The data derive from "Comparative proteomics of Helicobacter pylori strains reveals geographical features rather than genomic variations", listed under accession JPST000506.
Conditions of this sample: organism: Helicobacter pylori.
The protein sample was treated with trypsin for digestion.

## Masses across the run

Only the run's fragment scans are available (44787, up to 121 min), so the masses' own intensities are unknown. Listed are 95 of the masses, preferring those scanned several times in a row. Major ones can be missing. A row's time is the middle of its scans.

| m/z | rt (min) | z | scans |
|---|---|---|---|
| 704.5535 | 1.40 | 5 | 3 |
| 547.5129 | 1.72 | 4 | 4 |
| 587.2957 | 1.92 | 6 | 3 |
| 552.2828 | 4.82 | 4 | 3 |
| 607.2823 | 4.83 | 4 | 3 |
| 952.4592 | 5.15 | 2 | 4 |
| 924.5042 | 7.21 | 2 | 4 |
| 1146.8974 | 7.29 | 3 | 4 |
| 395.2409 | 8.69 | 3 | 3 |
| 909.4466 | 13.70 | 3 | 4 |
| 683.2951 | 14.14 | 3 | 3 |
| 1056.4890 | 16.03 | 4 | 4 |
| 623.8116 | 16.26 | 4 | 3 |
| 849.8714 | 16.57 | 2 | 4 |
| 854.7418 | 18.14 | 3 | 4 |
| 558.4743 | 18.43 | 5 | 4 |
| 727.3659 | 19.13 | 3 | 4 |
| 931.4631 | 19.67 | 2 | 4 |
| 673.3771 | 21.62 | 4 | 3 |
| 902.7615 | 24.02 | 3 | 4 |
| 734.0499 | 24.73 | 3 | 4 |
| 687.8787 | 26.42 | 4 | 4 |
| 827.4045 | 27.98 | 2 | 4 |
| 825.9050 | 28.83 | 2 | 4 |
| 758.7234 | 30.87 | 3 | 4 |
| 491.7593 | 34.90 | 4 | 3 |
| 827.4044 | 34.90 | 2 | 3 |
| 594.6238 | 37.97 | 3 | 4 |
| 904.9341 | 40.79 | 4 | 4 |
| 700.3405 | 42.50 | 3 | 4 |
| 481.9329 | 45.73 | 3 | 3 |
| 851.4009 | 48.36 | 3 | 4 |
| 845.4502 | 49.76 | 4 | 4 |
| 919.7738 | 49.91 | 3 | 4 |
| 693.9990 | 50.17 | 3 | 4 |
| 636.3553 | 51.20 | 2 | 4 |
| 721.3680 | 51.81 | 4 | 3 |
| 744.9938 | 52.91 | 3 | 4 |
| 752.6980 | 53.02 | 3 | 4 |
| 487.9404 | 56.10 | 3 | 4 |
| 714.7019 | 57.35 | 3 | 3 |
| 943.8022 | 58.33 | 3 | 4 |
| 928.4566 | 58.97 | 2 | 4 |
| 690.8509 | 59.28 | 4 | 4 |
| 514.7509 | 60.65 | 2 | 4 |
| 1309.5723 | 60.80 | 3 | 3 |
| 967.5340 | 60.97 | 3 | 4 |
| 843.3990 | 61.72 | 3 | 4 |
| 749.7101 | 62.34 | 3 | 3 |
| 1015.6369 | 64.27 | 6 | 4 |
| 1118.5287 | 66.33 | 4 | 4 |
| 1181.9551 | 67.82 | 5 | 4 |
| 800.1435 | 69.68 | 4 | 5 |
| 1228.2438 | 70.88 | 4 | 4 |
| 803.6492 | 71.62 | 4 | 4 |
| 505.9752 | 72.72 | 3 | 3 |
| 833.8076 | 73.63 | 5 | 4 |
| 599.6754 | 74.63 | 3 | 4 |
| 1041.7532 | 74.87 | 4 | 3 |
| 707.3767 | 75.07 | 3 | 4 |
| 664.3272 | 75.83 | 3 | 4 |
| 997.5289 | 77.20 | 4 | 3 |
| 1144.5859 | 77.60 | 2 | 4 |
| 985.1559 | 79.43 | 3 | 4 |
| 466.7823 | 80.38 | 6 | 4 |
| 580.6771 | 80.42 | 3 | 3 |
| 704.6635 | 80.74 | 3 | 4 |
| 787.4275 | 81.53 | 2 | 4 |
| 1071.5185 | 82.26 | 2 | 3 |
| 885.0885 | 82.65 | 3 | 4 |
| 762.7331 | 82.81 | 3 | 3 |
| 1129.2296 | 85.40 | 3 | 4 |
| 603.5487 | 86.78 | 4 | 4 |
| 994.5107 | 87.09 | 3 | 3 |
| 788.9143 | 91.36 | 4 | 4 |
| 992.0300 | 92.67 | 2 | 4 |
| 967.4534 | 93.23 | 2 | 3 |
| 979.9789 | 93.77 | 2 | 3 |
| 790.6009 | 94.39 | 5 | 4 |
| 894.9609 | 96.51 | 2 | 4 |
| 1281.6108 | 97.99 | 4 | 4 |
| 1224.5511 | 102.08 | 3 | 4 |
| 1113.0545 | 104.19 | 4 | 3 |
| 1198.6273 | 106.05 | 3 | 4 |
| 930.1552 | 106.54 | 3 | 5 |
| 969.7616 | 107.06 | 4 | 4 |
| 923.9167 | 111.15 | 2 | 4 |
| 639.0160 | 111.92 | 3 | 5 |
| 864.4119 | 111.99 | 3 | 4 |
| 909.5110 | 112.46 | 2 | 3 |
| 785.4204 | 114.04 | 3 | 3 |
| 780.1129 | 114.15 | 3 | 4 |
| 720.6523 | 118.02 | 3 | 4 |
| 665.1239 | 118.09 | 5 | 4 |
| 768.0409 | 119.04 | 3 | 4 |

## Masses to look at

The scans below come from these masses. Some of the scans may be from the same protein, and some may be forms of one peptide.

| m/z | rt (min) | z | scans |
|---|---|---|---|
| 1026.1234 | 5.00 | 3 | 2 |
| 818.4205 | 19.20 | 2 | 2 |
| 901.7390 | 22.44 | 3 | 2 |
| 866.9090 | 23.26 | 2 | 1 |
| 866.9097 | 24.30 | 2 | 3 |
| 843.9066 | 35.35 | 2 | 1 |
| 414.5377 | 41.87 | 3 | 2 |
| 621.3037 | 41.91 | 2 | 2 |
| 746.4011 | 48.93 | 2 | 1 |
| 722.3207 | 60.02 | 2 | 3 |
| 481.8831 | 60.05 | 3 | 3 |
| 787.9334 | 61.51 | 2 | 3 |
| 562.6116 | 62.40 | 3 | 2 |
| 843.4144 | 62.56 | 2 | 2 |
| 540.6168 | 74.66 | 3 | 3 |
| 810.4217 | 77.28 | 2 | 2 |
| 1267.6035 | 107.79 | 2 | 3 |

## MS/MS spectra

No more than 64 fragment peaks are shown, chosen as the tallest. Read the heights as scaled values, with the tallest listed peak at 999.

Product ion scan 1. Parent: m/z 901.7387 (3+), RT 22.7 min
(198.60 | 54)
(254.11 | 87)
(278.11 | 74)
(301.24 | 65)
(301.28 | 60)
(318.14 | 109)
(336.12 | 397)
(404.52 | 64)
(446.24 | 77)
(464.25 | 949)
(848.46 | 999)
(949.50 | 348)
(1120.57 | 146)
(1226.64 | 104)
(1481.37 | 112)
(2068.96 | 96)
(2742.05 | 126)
First choice: DGYMQNGYYGSLQNYTPSSLPGYK (prob. 60%); alternatively something else (prob. 40%)
Source protein: Catalase (katA, P77872), if the peptide is right
Interpreted peaks:
278.11	internal NY
318.14	internal PGY
336.12	b3
446.24	y4-H2O
464.25	y4
848.46	y8
949.50	y9

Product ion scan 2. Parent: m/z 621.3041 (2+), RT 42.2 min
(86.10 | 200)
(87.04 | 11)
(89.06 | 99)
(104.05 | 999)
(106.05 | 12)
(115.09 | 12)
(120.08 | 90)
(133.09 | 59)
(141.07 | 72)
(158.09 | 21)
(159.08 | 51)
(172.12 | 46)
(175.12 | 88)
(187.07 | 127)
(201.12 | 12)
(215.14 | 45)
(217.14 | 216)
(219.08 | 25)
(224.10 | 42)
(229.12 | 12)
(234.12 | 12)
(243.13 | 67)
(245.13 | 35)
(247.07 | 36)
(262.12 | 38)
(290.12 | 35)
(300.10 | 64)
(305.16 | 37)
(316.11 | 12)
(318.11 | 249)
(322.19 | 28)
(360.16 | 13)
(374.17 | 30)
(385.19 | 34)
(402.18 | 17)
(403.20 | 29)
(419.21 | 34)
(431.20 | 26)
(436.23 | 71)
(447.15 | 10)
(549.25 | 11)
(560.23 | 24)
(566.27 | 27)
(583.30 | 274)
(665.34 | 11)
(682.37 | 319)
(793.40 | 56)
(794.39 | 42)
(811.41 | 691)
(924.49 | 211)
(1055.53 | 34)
First choice: ADMIEVFNFR (prob. 99%)
Source protein: Hydrogenase/urease maturation factor HypB (hypB, Q9ZKU8)
Interpreted peaks:
86.10	immonium L/I
104.05	immonium M
120.08	immonium F
158.09	y1-NH3
159.08	a2
175.12	y1
187.07	b2
201.12	internal EV-CO
215.14	internal IE-CO
217.14	internal MI-CO
219.08	internal DM-CO
229.12	internal EV
234.12	internal FN-CO
243.13	internal IE
245.13	internal MI
247.07	internal DM
262.12	internal FN
290.12	a3
300.10	b3-H2O
305.16	y2-NH3
318.11	b3
322.19	y2
360.16	internal DMI
374.17	internal MIE
403.20	a4
419.21	y3-NH3
431.20	b4
436.23	y3
560.23	b5
566.27	y4-NH3
583.30	y4
665.34	y5-NH3
682.37	y5
793.40	y6-H2O
811.41	y6
924.49	y7
1055.53	y8

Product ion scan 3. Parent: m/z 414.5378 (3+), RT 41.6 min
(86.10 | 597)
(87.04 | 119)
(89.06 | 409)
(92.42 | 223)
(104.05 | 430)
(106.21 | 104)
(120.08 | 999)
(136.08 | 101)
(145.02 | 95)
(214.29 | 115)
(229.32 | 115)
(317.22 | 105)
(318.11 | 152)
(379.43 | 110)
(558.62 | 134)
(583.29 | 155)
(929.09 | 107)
First choice: ADMIEVFNFR (prob. 60%); alternatively something else (prob. 40%)
Source protein: Hydrogenase/urease maturation factor HypB (hypB, Q9ZKU8), if the peptide is right
Interpreted peaks:
86.10	immonium L/I
104.05	immonium M
120.08	immonium F
318.11	b3
583.29	y4

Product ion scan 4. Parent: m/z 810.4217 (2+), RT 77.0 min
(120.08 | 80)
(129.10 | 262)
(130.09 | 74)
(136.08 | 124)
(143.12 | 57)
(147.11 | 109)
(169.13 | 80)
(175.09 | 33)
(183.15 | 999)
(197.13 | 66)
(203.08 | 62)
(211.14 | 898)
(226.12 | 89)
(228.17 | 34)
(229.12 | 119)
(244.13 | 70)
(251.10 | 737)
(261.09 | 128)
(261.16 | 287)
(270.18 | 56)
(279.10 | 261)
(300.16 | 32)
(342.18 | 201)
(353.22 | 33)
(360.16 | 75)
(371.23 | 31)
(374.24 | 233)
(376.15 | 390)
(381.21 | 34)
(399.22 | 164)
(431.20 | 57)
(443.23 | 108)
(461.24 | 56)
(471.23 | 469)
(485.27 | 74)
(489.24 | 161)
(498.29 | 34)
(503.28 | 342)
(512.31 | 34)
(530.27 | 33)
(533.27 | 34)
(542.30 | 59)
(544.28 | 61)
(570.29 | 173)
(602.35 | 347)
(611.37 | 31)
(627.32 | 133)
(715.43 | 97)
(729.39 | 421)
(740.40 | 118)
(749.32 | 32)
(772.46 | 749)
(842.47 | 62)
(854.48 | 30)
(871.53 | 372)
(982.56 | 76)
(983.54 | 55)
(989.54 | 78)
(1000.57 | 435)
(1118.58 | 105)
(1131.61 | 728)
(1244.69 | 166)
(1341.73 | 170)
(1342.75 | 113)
First choice: DYPLMEVGIVELNK (prob. 99%)
Source protein: Catalase (katA, P77872)
Interpreted peaks:
129.10	y1-H2O
130.09	y1-NH3
136.08	immonium Y
147.11	y1
183.15	internal PL-CO
211.14	internal PL
229.12	internal EV
244.13	y2-NH3
251.10	a2
261.09	internal ME
261.16	y2
270.18	internal VGI
279.10	b2
342.18	internal PLM
360.16	internal MEV
374.24	y3
376.15	b3
399.22	internal EVGI
461.24	a4
471.23	b4-H2O
485.27	y4-H2O
489.24	b4
503.28	y4
570.29	internal PLMEV
602.35	y5
627.32	internal PLMEVG
715.43	y6
749.32	b6
772.46	y7
871.53	y8
982.56	y9-H2O
983.54	y9-NH3
1000.57	y9
1131.61	y10
1244.69	y11

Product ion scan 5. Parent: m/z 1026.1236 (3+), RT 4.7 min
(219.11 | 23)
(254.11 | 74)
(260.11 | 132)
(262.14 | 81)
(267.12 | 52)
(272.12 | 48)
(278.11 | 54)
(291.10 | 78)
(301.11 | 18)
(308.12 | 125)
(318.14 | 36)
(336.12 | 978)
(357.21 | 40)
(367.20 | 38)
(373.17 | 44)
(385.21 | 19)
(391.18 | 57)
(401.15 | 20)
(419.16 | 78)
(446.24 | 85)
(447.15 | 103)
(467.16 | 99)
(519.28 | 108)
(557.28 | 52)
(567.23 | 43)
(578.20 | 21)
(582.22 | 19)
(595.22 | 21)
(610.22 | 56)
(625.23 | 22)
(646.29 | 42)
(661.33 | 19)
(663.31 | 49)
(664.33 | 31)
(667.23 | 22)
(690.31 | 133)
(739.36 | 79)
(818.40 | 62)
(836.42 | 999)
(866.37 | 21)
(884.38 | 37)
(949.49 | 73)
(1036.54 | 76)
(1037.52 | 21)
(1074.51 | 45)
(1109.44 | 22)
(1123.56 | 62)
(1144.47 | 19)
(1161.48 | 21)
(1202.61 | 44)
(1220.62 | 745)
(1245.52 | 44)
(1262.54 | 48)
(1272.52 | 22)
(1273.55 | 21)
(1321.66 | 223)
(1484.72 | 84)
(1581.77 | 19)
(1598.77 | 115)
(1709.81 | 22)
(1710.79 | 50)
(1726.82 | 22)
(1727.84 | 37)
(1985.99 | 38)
First choice: DGYMQN[Deamidated]GYYGSLQNYTPSSLPGYKEDK (prob. 60%); alternatively DGYMQNGYYGSLQ[Deamidated]NYTPSSLPGYKEDK (prob. 20%); alternatively DGYMQNGYYGSLQN[Deamidated]YTPSSLPGYKEDK (prob. 15%)
Same sequence; the site is what is uncertain.
Source protein: Catalase (katA, P77872)
Interpreted peaks for the leading candidate:
254.11	internal PSS-H2O
260.11	internal MQ
262.14	y2
272.12	internal PSS
278.11	internal NY
301.11	internal QN[Deamidated]G
308.12	a3
318.14	internal PGY
336.12	b3
373.17	y3-H2O
385.21	internal PSSL
391.18	y3
446.24	internal PGYK
467.16	b4
519.28	y4
567.23	a5
578.20	b5-NH3
595.22	b5
661.33	y12++
664.33	y5-H2O
690.31	internal PGYKED
739.36	y6
818.40	y7-H2O
836.42	y7
949.49	y8
1036.54	y9
1037.52	y9 isotope
1123.56	y10
1202.61	y11-H2O
1220.62	y11
1321.66	y12
1484.72	y13
1598.77	y14
1709.81	y15-NH3
1726.82	y15
1727.84	y15 isotope

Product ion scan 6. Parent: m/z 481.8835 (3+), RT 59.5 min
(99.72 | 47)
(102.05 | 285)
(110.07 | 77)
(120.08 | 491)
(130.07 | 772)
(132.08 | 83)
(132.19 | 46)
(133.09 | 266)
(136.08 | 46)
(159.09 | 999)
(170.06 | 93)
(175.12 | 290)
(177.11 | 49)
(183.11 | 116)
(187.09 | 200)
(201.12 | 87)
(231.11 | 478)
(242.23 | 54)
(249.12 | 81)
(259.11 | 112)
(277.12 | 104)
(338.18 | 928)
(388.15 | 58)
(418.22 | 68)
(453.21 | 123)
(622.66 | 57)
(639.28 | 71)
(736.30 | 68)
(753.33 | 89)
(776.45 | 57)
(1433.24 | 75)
First choice: EFEVWNWDYR (prob. 99%)
Source protein: Catalase (katA, P77872)
Interpreted peaks:
102.05	a1
120.08	immonium F
136.08	immonium Y
159.09	immonium W
175.12	y1
249.12	a2
259.11	b2-H2O
277.12	b2
338.18	y2
388.15	b3-H2O
453.21	y3
639.28	y4
736.30	y5-NH3
753.33	y5

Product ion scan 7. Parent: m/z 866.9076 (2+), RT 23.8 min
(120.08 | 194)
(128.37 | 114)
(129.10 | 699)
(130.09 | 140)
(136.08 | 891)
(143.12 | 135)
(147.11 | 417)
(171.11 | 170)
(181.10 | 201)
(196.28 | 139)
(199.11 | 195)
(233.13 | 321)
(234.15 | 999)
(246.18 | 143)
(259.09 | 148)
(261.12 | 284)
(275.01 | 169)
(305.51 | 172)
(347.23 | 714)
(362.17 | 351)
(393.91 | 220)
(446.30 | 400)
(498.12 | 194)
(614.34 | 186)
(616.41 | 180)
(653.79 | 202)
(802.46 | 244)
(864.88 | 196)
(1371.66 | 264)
First choice: YPTMFMC[Carbamidomethyl]ADAVVISK (prob. 99%)
Source protein: a variant or close relative of Hydrogenase/urease maturation factor HypB (hypB, Q9ZKU8)
Interpreted peaks:
120.08	immonium F
129.10	y1-H2O
130.09	y1-NH3
136.08	immonium Y
143.12	internal AV-CO
147.11	y1
171.11	internal AV
181.10	internal PT-H2O
199.11	internal PT
233.13	a2
234.15	y2
261.12	b2
347.23	y3
362.17	b3
446.30	y4
616.41	y6
802.46	y8
1371.66	y12

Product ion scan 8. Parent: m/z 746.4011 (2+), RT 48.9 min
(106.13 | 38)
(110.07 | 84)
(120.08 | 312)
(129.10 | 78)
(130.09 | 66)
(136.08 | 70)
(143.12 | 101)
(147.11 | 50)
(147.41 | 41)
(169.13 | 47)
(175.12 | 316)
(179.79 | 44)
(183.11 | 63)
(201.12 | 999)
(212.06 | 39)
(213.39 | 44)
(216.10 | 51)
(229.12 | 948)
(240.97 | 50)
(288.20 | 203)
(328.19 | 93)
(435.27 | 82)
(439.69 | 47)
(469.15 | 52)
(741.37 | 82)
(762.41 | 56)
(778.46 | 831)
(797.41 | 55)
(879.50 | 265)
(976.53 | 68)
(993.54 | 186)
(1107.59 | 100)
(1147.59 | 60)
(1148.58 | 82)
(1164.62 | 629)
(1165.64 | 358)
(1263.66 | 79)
First choice: DLVGNNTPVFFIR (prob. 99%)
Source protein: Catalase (katA, P77872)
Interpreted peaks:
120.08	immonium F
175.12	y1
201.12	a2
216.10	internal NT
229.12	b2
288.20	y2
328.19	b3
435.27	y3
778.46	y6
879.50	y7
976.53	y8-NH3
993.54	y8
1107.59	y9
1147.59	y10-NH3
1148.58	y10-NH3 isotope
1164.62	y10
1165.64	y10 isotope
1263.66	y11

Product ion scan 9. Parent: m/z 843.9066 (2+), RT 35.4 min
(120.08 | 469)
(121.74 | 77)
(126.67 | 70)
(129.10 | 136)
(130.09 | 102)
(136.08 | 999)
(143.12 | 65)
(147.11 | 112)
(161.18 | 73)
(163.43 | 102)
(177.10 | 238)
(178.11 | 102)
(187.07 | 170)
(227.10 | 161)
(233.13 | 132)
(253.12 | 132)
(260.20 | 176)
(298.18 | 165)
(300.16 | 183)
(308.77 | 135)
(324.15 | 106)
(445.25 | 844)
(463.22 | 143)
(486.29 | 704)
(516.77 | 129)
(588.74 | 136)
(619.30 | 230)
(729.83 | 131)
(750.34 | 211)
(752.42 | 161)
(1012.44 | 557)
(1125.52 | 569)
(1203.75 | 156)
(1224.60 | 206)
First choice: EGLYVLN[Deamidated]FMSSPGSGK (prob. 95%)
Source protein: Hydrogenase/urease maturation factor HypB (hypB, Q9ZKU8)
Interpreted peaks:
120.08	immonium F
129.10	y1-H2O
130.09	y1-NH3
136.08	immonium Y
147.11	y1
187.07	b2
300.16	b3
445.25	y5
463.22	b4
619.30	y7
750.34	y8
1012.44	y10
1125.52	y11
1224.60	y12

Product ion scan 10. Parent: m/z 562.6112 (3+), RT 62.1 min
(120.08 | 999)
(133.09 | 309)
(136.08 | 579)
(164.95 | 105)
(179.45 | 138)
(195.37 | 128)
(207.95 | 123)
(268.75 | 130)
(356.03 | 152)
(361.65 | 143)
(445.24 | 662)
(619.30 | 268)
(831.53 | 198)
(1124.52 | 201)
Relative to scan 9, the neutral mass is about 0.99 Da lighter. Shared peaks include scan 9's y5 and y7. Shifted by that mass: scan 9's y11 to 1124.52.
First choice: EGLYVLNFMSSPGSGK (prob. 60%); alternatively something else (prob. 40%)
Source protein: Hydrogenase/urease maturation factor HypB (hypB, Q9ZKU8), if the peptide is right
Interpreted peaks:
120.08	immonium F
136.08	immonium Y
445.24	y5
619.30	y7
1124.52	y11

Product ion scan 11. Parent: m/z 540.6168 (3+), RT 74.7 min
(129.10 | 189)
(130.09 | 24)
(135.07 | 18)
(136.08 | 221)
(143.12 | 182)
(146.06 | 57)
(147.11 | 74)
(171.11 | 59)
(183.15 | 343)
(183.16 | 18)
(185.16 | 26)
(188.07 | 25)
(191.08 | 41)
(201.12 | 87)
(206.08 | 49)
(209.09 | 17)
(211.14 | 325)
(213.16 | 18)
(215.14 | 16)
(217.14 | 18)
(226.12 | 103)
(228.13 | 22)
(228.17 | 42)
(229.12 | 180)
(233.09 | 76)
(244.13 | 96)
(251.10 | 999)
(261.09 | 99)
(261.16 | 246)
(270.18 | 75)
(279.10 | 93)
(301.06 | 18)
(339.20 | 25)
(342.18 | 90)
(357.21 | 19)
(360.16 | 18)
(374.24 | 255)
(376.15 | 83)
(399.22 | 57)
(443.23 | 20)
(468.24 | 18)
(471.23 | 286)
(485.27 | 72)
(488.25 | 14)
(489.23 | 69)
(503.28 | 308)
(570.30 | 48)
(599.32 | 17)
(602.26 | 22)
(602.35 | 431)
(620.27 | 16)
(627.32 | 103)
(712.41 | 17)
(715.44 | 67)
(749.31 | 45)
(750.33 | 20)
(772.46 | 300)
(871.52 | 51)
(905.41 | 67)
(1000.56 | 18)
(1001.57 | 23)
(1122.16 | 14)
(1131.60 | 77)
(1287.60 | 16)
Same neutral mass as scan 4, at another charge, but 2 min earlier. The peaks in common include scan 4's y3, y4, y5, y6, y7, y8, y9 and y10.
First choice: DYPLMEVGIVELNK (prob. 99%)
Source protein: Catalase (katA, P77872)
Interpreted peaks:
129.10	y1-H2O
130.09	y1-NH3
136.08	immonium Y
143.12	internal GI-CO
147.11	y1
171.11	internal GI
183.15	internal PL-CO
185.16	internal IV-CO
201.12	internal EV-CO
211.14	internal PL
213.16	internal IV
228.13	internal LN
229.12	internal EV
233.09	internal ME-CO
244.13	y2-NH3
251.10	a2
261.09	internal ME
261.16	y2
270.18	internal VGI
279.10	b2
342.18	internal PLM
357.21	y3-NH3
360.16	internal MEV
374.24	y3
376.15	b3
399.22	internal EVGI
471.23	b4-H2O
485.27	y4-H2O
489.23	b4
503.28	y4
570.30	internal PLMEV
602.26	b5-H2O
602.35	y5
620.27	b5
627.32	internal PLMEVG
715.44	y6
749.31	b6
772.46	y7
871.52	y8
905.41	b8
1000.56	y9
1131.60	y10

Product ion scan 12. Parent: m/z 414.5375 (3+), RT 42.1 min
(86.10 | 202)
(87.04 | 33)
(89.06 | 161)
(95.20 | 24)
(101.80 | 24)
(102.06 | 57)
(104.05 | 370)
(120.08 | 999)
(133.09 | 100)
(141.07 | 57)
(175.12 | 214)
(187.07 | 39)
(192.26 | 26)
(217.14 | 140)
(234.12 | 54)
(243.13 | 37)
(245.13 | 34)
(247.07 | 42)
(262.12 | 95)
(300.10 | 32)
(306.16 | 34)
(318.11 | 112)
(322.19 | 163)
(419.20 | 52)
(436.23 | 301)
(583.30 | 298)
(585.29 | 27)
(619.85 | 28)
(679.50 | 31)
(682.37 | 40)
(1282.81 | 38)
The same neutral mass as scan 2, in a different charge state and at about the same time. The peaks in common include that scan's b2, b3, y1, y2, y3, y4 and y5.
First choice: ADMIEVFNFR (prob. 99%)
Source protein: Hydrogenase/urease maturation factor HypB (hypB, Q9ZKU8)
Interpreted peaks:
86.10	immonium L/I
102.06	immonium E
104.05	immonium M
120.08	immonium F
175.12	y1
187.07	b2
217.14	internal MI-CO
234.12	internal FN-CO
243.13	internal IE
245.13	internal MI
247.07	internal DM
262.12	internal FN
300.10	b3-H2O
318.11	b3
322.19	y2
419.20	y3-NH3
436.23	y3
583.30	y4
682.37	y5

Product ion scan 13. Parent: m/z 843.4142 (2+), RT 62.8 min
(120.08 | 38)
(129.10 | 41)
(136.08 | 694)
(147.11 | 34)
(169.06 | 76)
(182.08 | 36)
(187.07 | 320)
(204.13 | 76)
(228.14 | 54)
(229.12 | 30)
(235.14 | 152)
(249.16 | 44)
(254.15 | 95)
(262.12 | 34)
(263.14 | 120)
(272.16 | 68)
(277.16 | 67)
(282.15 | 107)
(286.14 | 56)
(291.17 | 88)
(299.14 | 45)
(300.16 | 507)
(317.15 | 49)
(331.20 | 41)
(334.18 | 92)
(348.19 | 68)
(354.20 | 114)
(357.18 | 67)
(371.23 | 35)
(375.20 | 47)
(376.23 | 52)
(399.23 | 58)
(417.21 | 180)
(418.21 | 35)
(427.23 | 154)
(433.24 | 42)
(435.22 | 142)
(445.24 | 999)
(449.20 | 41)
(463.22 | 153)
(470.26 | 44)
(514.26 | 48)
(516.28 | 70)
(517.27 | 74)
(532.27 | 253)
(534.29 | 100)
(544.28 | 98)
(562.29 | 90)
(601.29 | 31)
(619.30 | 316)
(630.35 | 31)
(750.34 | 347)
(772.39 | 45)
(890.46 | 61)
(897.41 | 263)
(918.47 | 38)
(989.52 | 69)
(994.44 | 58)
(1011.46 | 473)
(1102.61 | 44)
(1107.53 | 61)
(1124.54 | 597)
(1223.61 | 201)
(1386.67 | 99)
Against scan 9, the neutral mass is about 0.98 Da lighter. Shared peaks include scan 9's b2, b3, b4, y1, y5, y7 and y8. Shifted by that mass: scan 9's y10 to 1011.46, y11 to 1124.54, y12 to 1223.61.
First choice: EGLYVLNFMSSPGSGK (prob. 99%)
Source protein: Hydrogenase/urease maturation factor HypB (hypB, Q9ZKU8)
Interpreted peaks:
120.08	immonium F
129.10	y1-H2O
136.08	immonium Y
147.11	y1
169.06	b2-H2O
187.07	b2
204.13	y2
228.14	internal LN
235.14	internal YV-CO
249.16	internal LY-CO
262.12	internal NF
263.14	internal YV
272.16	a3
277.16	internal LY
282.15	b3-H2O
291.17	y3
299.14	internal PGSG
300.16	b3
334.18	internal GLY
348.19	y4
375.20	internal LNF
376.23	internal LYV
427.23	y5-H2O
433.24	internal GLYV
435.22	a4
445.24	y5
463.22	b4
514.26	y6-H2O
532.27	y6
534.29	a5
544.28	b5-H2O
562.29	b5
601.29	y7-H2O
619.30	y7
750.34	y8
772.39	b7-NH3
897.41	y9
918.47	b8-H2O
994.44	y10-NH3
1011.46	y10
1124.54	y11
1223.61	y12
1386.67	y13

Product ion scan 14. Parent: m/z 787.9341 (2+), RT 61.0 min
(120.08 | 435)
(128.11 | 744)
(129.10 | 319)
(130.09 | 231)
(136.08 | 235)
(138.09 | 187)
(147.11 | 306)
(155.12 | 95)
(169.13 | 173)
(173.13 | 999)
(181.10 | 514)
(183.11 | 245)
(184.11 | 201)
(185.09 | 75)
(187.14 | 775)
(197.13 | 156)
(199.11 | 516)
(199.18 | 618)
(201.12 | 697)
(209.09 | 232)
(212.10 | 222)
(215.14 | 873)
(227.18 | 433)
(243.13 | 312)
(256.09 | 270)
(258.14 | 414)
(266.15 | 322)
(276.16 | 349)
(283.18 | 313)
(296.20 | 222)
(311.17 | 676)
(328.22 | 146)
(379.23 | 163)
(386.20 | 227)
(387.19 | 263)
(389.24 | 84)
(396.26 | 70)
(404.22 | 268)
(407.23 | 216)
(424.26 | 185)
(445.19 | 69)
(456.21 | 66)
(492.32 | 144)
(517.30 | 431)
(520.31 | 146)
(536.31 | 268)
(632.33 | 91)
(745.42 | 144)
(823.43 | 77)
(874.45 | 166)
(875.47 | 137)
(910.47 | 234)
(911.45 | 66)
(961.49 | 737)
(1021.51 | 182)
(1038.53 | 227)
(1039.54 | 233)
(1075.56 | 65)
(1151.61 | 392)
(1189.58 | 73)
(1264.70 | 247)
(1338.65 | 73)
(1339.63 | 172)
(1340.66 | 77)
First choice: [Carbamidomethyl]-GPVLLQSTWFLEK (prob. 70%); alternatively something else (prob. 30%)
Source protein: Catalase (katA, P77872), if the peptide is right
Interpreted peaks:
120.08	immonium F
129.10	y1-H2O
130.09	y1-NH3
147.11	y1
184.11	a2
212.10	b2
258.14	y2-H2O
276.16	y2
283.18	a3
311.17	b3
389.24	y3
396.26	a4
424.26	b4
536.31	y4
823.43	y6
910.47	y7
911.45	y7 isotope
1038.53	y8
1039.54	y8 isotope
1151.61	y9
1264.70	y10

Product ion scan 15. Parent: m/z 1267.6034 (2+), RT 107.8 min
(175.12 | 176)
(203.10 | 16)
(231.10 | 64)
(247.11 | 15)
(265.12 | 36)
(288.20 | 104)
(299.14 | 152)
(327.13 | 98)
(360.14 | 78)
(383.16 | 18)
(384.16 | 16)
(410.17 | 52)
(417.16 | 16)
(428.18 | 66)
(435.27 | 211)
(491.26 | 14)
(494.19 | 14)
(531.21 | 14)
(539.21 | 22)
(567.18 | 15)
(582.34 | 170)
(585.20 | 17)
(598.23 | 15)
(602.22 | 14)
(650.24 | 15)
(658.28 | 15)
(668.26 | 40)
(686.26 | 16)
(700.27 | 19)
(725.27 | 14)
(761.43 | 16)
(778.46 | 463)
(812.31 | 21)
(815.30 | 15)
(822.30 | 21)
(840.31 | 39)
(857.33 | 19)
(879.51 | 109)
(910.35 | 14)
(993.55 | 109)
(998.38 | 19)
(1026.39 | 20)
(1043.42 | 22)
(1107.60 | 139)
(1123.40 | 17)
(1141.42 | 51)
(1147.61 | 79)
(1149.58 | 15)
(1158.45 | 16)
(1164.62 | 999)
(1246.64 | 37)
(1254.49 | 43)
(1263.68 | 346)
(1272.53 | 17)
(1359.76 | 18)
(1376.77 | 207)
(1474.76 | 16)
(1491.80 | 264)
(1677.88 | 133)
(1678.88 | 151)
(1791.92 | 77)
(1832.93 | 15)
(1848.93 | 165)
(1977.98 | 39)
Relative to scan 8, the neutral mass is about 1042.40 Da heavier. Shared peaks include that scan's y2, y3, y6, y7, y8, y9, y10 and y11.
First choice: YYTEEGNWDLVGNNTPVFFIR (prob. 99%)
Source protein: Catalase (katA, P77872)
Interpreted peaks:
175.12	y1
203.10	internal TE-CO
231.10	internal TE
247.11	internal YT-H2O
265.12	internal YT
288.20	y2
299.14	a2
327.13	b2
360.14	internal TEE
410.17	b3-H2O
417.16	internal TEEG
428.18	b3
435.27	y3
491.26	internal PVFF
539.21	b4-H2O
582.34	y4
658.28	a5
668.26	b5-H2O
686.26	b5
725.27	b6-H2O
761.43	y6-NH3
778.46	y6
840.31	b7-NH3
857.33	b7
879.51	y7
993.55	y8
1026.39	b8-NH3
1107.60	y9
1141.42	b9-NH3
1158.45	b9
1164.62	y10
1254.49	b10-NH3
1263.68	y11
1376.77	y12
1474.76	y13-NH3
1491.80	y13
1677.88	y14
1678.88	y14 isotope
1791.92	y15
1848.93	y16
1977.98	y17

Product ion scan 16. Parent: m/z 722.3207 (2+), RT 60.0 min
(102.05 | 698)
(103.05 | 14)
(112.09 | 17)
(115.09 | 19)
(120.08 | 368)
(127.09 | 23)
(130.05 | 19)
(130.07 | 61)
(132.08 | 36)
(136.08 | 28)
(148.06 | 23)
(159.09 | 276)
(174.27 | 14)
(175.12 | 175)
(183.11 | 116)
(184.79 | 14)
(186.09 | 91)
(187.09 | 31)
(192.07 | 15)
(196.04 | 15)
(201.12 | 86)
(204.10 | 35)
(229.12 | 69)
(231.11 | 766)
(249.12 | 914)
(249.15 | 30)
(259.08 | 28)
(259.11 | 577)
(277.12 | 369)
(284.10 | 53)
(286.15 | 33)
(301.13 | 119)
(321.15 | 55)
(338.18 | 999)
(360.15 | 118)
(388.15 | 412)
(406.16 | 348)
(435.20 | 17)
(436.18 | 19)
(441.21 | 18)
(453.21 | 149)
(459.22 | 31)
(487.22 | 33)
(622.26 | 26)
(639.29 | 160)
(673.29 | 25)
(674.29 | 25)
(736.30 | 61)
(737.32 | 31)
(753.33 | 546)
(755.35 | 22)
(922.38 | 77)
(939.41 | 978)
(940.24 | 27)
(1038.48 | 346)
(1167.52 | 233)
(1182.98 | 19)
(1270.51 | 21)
The same neutral mass as scan 6, at another charge and at about the same time. The peaks in common include scan 6's b2, y1, y2, y3, y4 and y5.
First choice: EFEVWNWDYR (prob. 99%)
Source protein: Catalase (katA, P77872)
Interpreted peaks:
102.05	a1
112.09	immonium R-NH3
120.08	immonium F
136.08	immonium Y
159.09	immonium W
175.12	y1
201.12	internal EV-CO
229.12	internal EV
249.12	a2
259.11	b2-H2O
277.12	b2
286.15	internal VW
301.13	internal WN
321.15	y2-NH3
338.18	y2
388.15	b3-H2O
406.16	b3
435.20	y3-H2O
436.18	y3-NH3
453.21	y3
487.22	b4-H2O
622.26	y4-NH3
639.29	y4
673.29	b5-H2O
753.33	y5
922.38	y6-NH3
939.41	y6
1038.48	y7
1167.52	y8

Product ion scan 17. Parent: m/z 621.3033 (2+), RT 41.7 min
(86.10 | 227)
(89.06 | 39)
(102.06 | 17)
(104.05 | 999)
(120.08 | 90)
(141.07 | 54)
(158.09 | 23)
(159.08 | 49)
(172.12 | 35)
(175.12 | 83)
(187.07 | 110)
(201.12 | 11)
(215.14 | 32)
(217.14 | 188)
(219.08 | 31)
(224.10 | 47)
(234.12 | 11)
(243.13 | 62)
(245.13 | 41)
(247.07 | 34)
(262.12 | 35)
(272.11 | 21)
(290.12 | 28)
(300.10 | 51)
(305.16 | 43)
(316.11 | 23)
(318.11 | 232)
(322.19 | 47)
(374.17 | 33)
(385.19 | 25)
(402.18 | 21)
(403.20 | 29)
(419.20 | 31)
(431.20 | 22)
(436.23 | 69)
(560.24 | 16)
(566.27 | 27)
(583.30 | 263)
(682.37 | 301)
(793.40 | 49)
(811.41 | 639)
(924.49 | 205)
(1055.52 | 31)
Same neutral mass as scan 12, at another charge and at about the same time. Recurring here: scan 12's b2, b3, y1, y2, y3, y4 and y5.
First choice: ADMIEVFNFR (prob. 99%)
Source protein: Hydrogenase/urease maturation factor HypB (hypB, Q9ZKU8)
Interpreted peaks:
86.10	immonium L/I
102.06	immonium E
104.05	immonium M
120.08	immonium F
158.09	y1-NH3
159.08	a2
175.12	y1
187.07	b2
215.14	internal IE-CO
217.14	internal MI-CO
219.08	internal DM-CO
234.12	internal FN-CO
243.13	internal IE
245.13	internal MI
247.07	internal DM
262.12	internal FN
290.12	a3
300.10	b3-H2O
305.16	y2-NH3
318.11	b3
322.19	y2
374.17	internal MIE
403.20	a4
419.20	y3-NH3
431.20	b4
436.23	y3
560.24	b5
566.27	y4-NH3
583.30	y4
682.37	y5
793.40	y6-H2O
811.41	y6
924.49	y7
1055.52	y8

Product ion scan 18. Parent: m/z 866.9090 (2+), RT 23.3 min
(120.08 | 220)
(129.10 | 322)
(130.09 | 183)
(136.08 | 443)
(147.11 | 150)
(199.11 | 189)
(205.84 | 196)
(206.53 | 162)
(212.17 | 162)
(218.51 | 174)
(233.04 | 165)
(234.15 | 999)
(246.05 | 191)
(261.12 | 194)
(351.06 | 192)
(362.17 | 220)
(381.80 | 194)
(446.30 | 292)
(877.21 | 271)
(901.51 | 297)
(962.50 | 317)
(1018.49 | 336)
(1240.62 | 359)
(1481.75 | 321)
The same precursor as scan 7. Recurring here: that scan's b2, b3, y1, y2 and y4.
First choice: YPTMFMC[Carbamidomethyl]ADAVVISK (prob. 99%)
Source protein: a variant or close relative of Hydrogenase/urease maturation factor HypB (hypB, Q9ZKU8)
Interpreted peaks:
120.08	immonium F
129.10	y1-H2O
130.09	y1-NH3
136.08	immonium Y
147.11	y1
199.11	internal PT
234.15	y2
261.12	b2
362.17	b3
446.30	y4
962.50	y9
1240.62	y11

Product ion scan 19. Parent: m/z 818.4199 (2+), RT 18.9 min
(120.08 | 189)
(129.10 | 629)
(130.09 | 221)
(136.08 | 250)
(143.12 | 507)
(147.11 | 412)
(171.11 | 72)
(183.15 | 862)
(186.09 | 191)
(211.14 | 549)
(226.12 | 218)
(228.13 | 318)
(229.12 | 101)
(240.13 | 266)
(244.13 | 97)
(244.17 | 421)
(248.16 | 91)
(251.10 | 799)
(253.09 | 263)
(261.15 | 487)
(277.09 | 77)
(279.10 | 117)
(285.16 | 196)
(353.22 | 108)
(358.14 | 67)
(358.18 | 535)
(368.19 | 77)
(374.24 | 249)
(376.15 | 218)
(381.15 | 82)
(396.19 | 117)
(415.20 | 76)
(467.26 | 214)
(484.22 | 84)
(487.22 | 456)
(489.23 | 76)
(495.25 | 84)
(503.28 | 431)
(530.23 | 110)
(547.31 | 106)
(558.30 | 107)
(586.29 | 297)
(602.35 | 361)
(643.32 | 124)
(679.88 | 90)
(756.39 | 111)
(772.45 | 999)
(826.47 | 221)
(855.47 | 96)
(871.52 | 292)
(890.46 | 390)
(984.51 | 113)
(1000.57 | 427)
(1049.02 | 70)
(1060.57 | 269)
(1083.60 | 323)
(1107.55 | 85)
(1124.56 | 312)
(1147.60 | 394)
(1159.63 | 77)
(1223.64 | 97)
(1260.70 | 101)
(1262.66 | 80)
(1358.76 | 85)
Relative to scan 4, this peptide measures about 16.00 Da heavier. The peaks in common include scan 4's y1, y2, y3, y4, y5, y7, y8 and y9. Moved by the same mass: scan 4's y10 to 1147.60.
First choice: DYPLM[Oxidation]EVGIVELNK (prob. 99%)
Source protein: Catalase (katA, P77872)
Interpreted peaks:
129.10	y1-H2O
130.09	y1-NH3
136.08	immonium Y
147.11	y1
244.13	y2-NH3
251.10	a2
261.15	y2
279.10	b2
358.14	b3-H2O
358.18	internal PLM[Oxidation]
374.24	y3
376.15	b3
487.22	internal PLM[Oxidation]E
489.23	b4
503.28	y4
586.29	internal PLM[Oxidation]EV
602.35	y5
643.32	internal PLM[Oxidation]EVG
772.45	y7
871.52	y8
1000.57	y9
1083.60	y10-CH4SO
1147.60	y10

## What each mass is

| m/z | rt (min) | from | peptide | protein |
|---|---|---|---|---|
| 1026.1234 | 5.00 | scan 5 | DGYMQN[Deamidated]GYYGSLQNYTPSSLPGYKEDK (site uncertain) | katA |
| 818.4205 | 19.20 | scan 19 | DYPLM[Oxidation]EVGIVELNK | katA |
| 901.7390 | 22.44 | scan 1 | DGYMQNGYYGSLQNYTPSSLPGYK (uncertain) | katA, if the peptide is right |
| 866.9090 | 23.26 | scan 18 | YPTMFMC[Carbamidomethyl]ADAVVISK | a variant or close relative of hypB |
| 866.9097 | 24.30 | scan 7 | YPTMFMC[Carbamidomethyl]ADAVVISK | a variant or close relative of hypB |
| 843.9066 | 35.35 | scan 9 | EGLYVLN[Deamidated]FMSSPGSGK | hypB |
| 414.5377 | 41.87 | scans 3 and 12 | ADMIEVFNFR | hypB |
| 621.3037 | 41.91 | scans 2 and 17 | ADMIEVFNFR | hypB |
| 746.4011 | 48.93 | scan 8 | DLVGNNTPVFFIR | katA |
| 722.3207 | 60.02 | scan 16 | EFEVWNWDYR | katA |
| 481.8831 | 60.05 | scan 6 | EFEVWNWDYR | katA |
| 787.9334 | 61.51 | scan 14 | [Carbamidomethyl]-GPVLLQSTWFLEK (uncertain) | katA, if the peptide is right |
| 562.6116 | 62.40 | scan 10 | EGLYVLNFMSSPGSGK (uncertain) | hypB, if the peptide is right |
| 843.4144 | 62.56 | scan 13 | EGLYVLNFMSSPGSGK | hypB |
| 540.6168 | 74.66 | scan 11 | DYPLMEVGIVELNK | katA |
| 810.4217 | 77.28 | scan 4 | DYPLMEVGIVELNK | katA |
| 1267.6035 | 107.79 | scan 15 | YYTEEGNWDLVGNNTPVFFIR | katA |

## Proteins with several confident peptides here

- Scans 2, 7, 9, 12, 13, 17 and 18: 3 peptides of Hydrogenase/urease maturation factor HypB (hypB, Q9ZKU8) or of its close relatives. Scans 3 and 10 may belong here too.
- Scans 4, 5, 6, 8, 11, 15, 16 and 19: 5 peptides of Catalase (katA, P77872). These scans cover residues 117-137, 288-301, 369-395 and 410-419 of its 505 residues. Scans 1 and 14 may belong here too.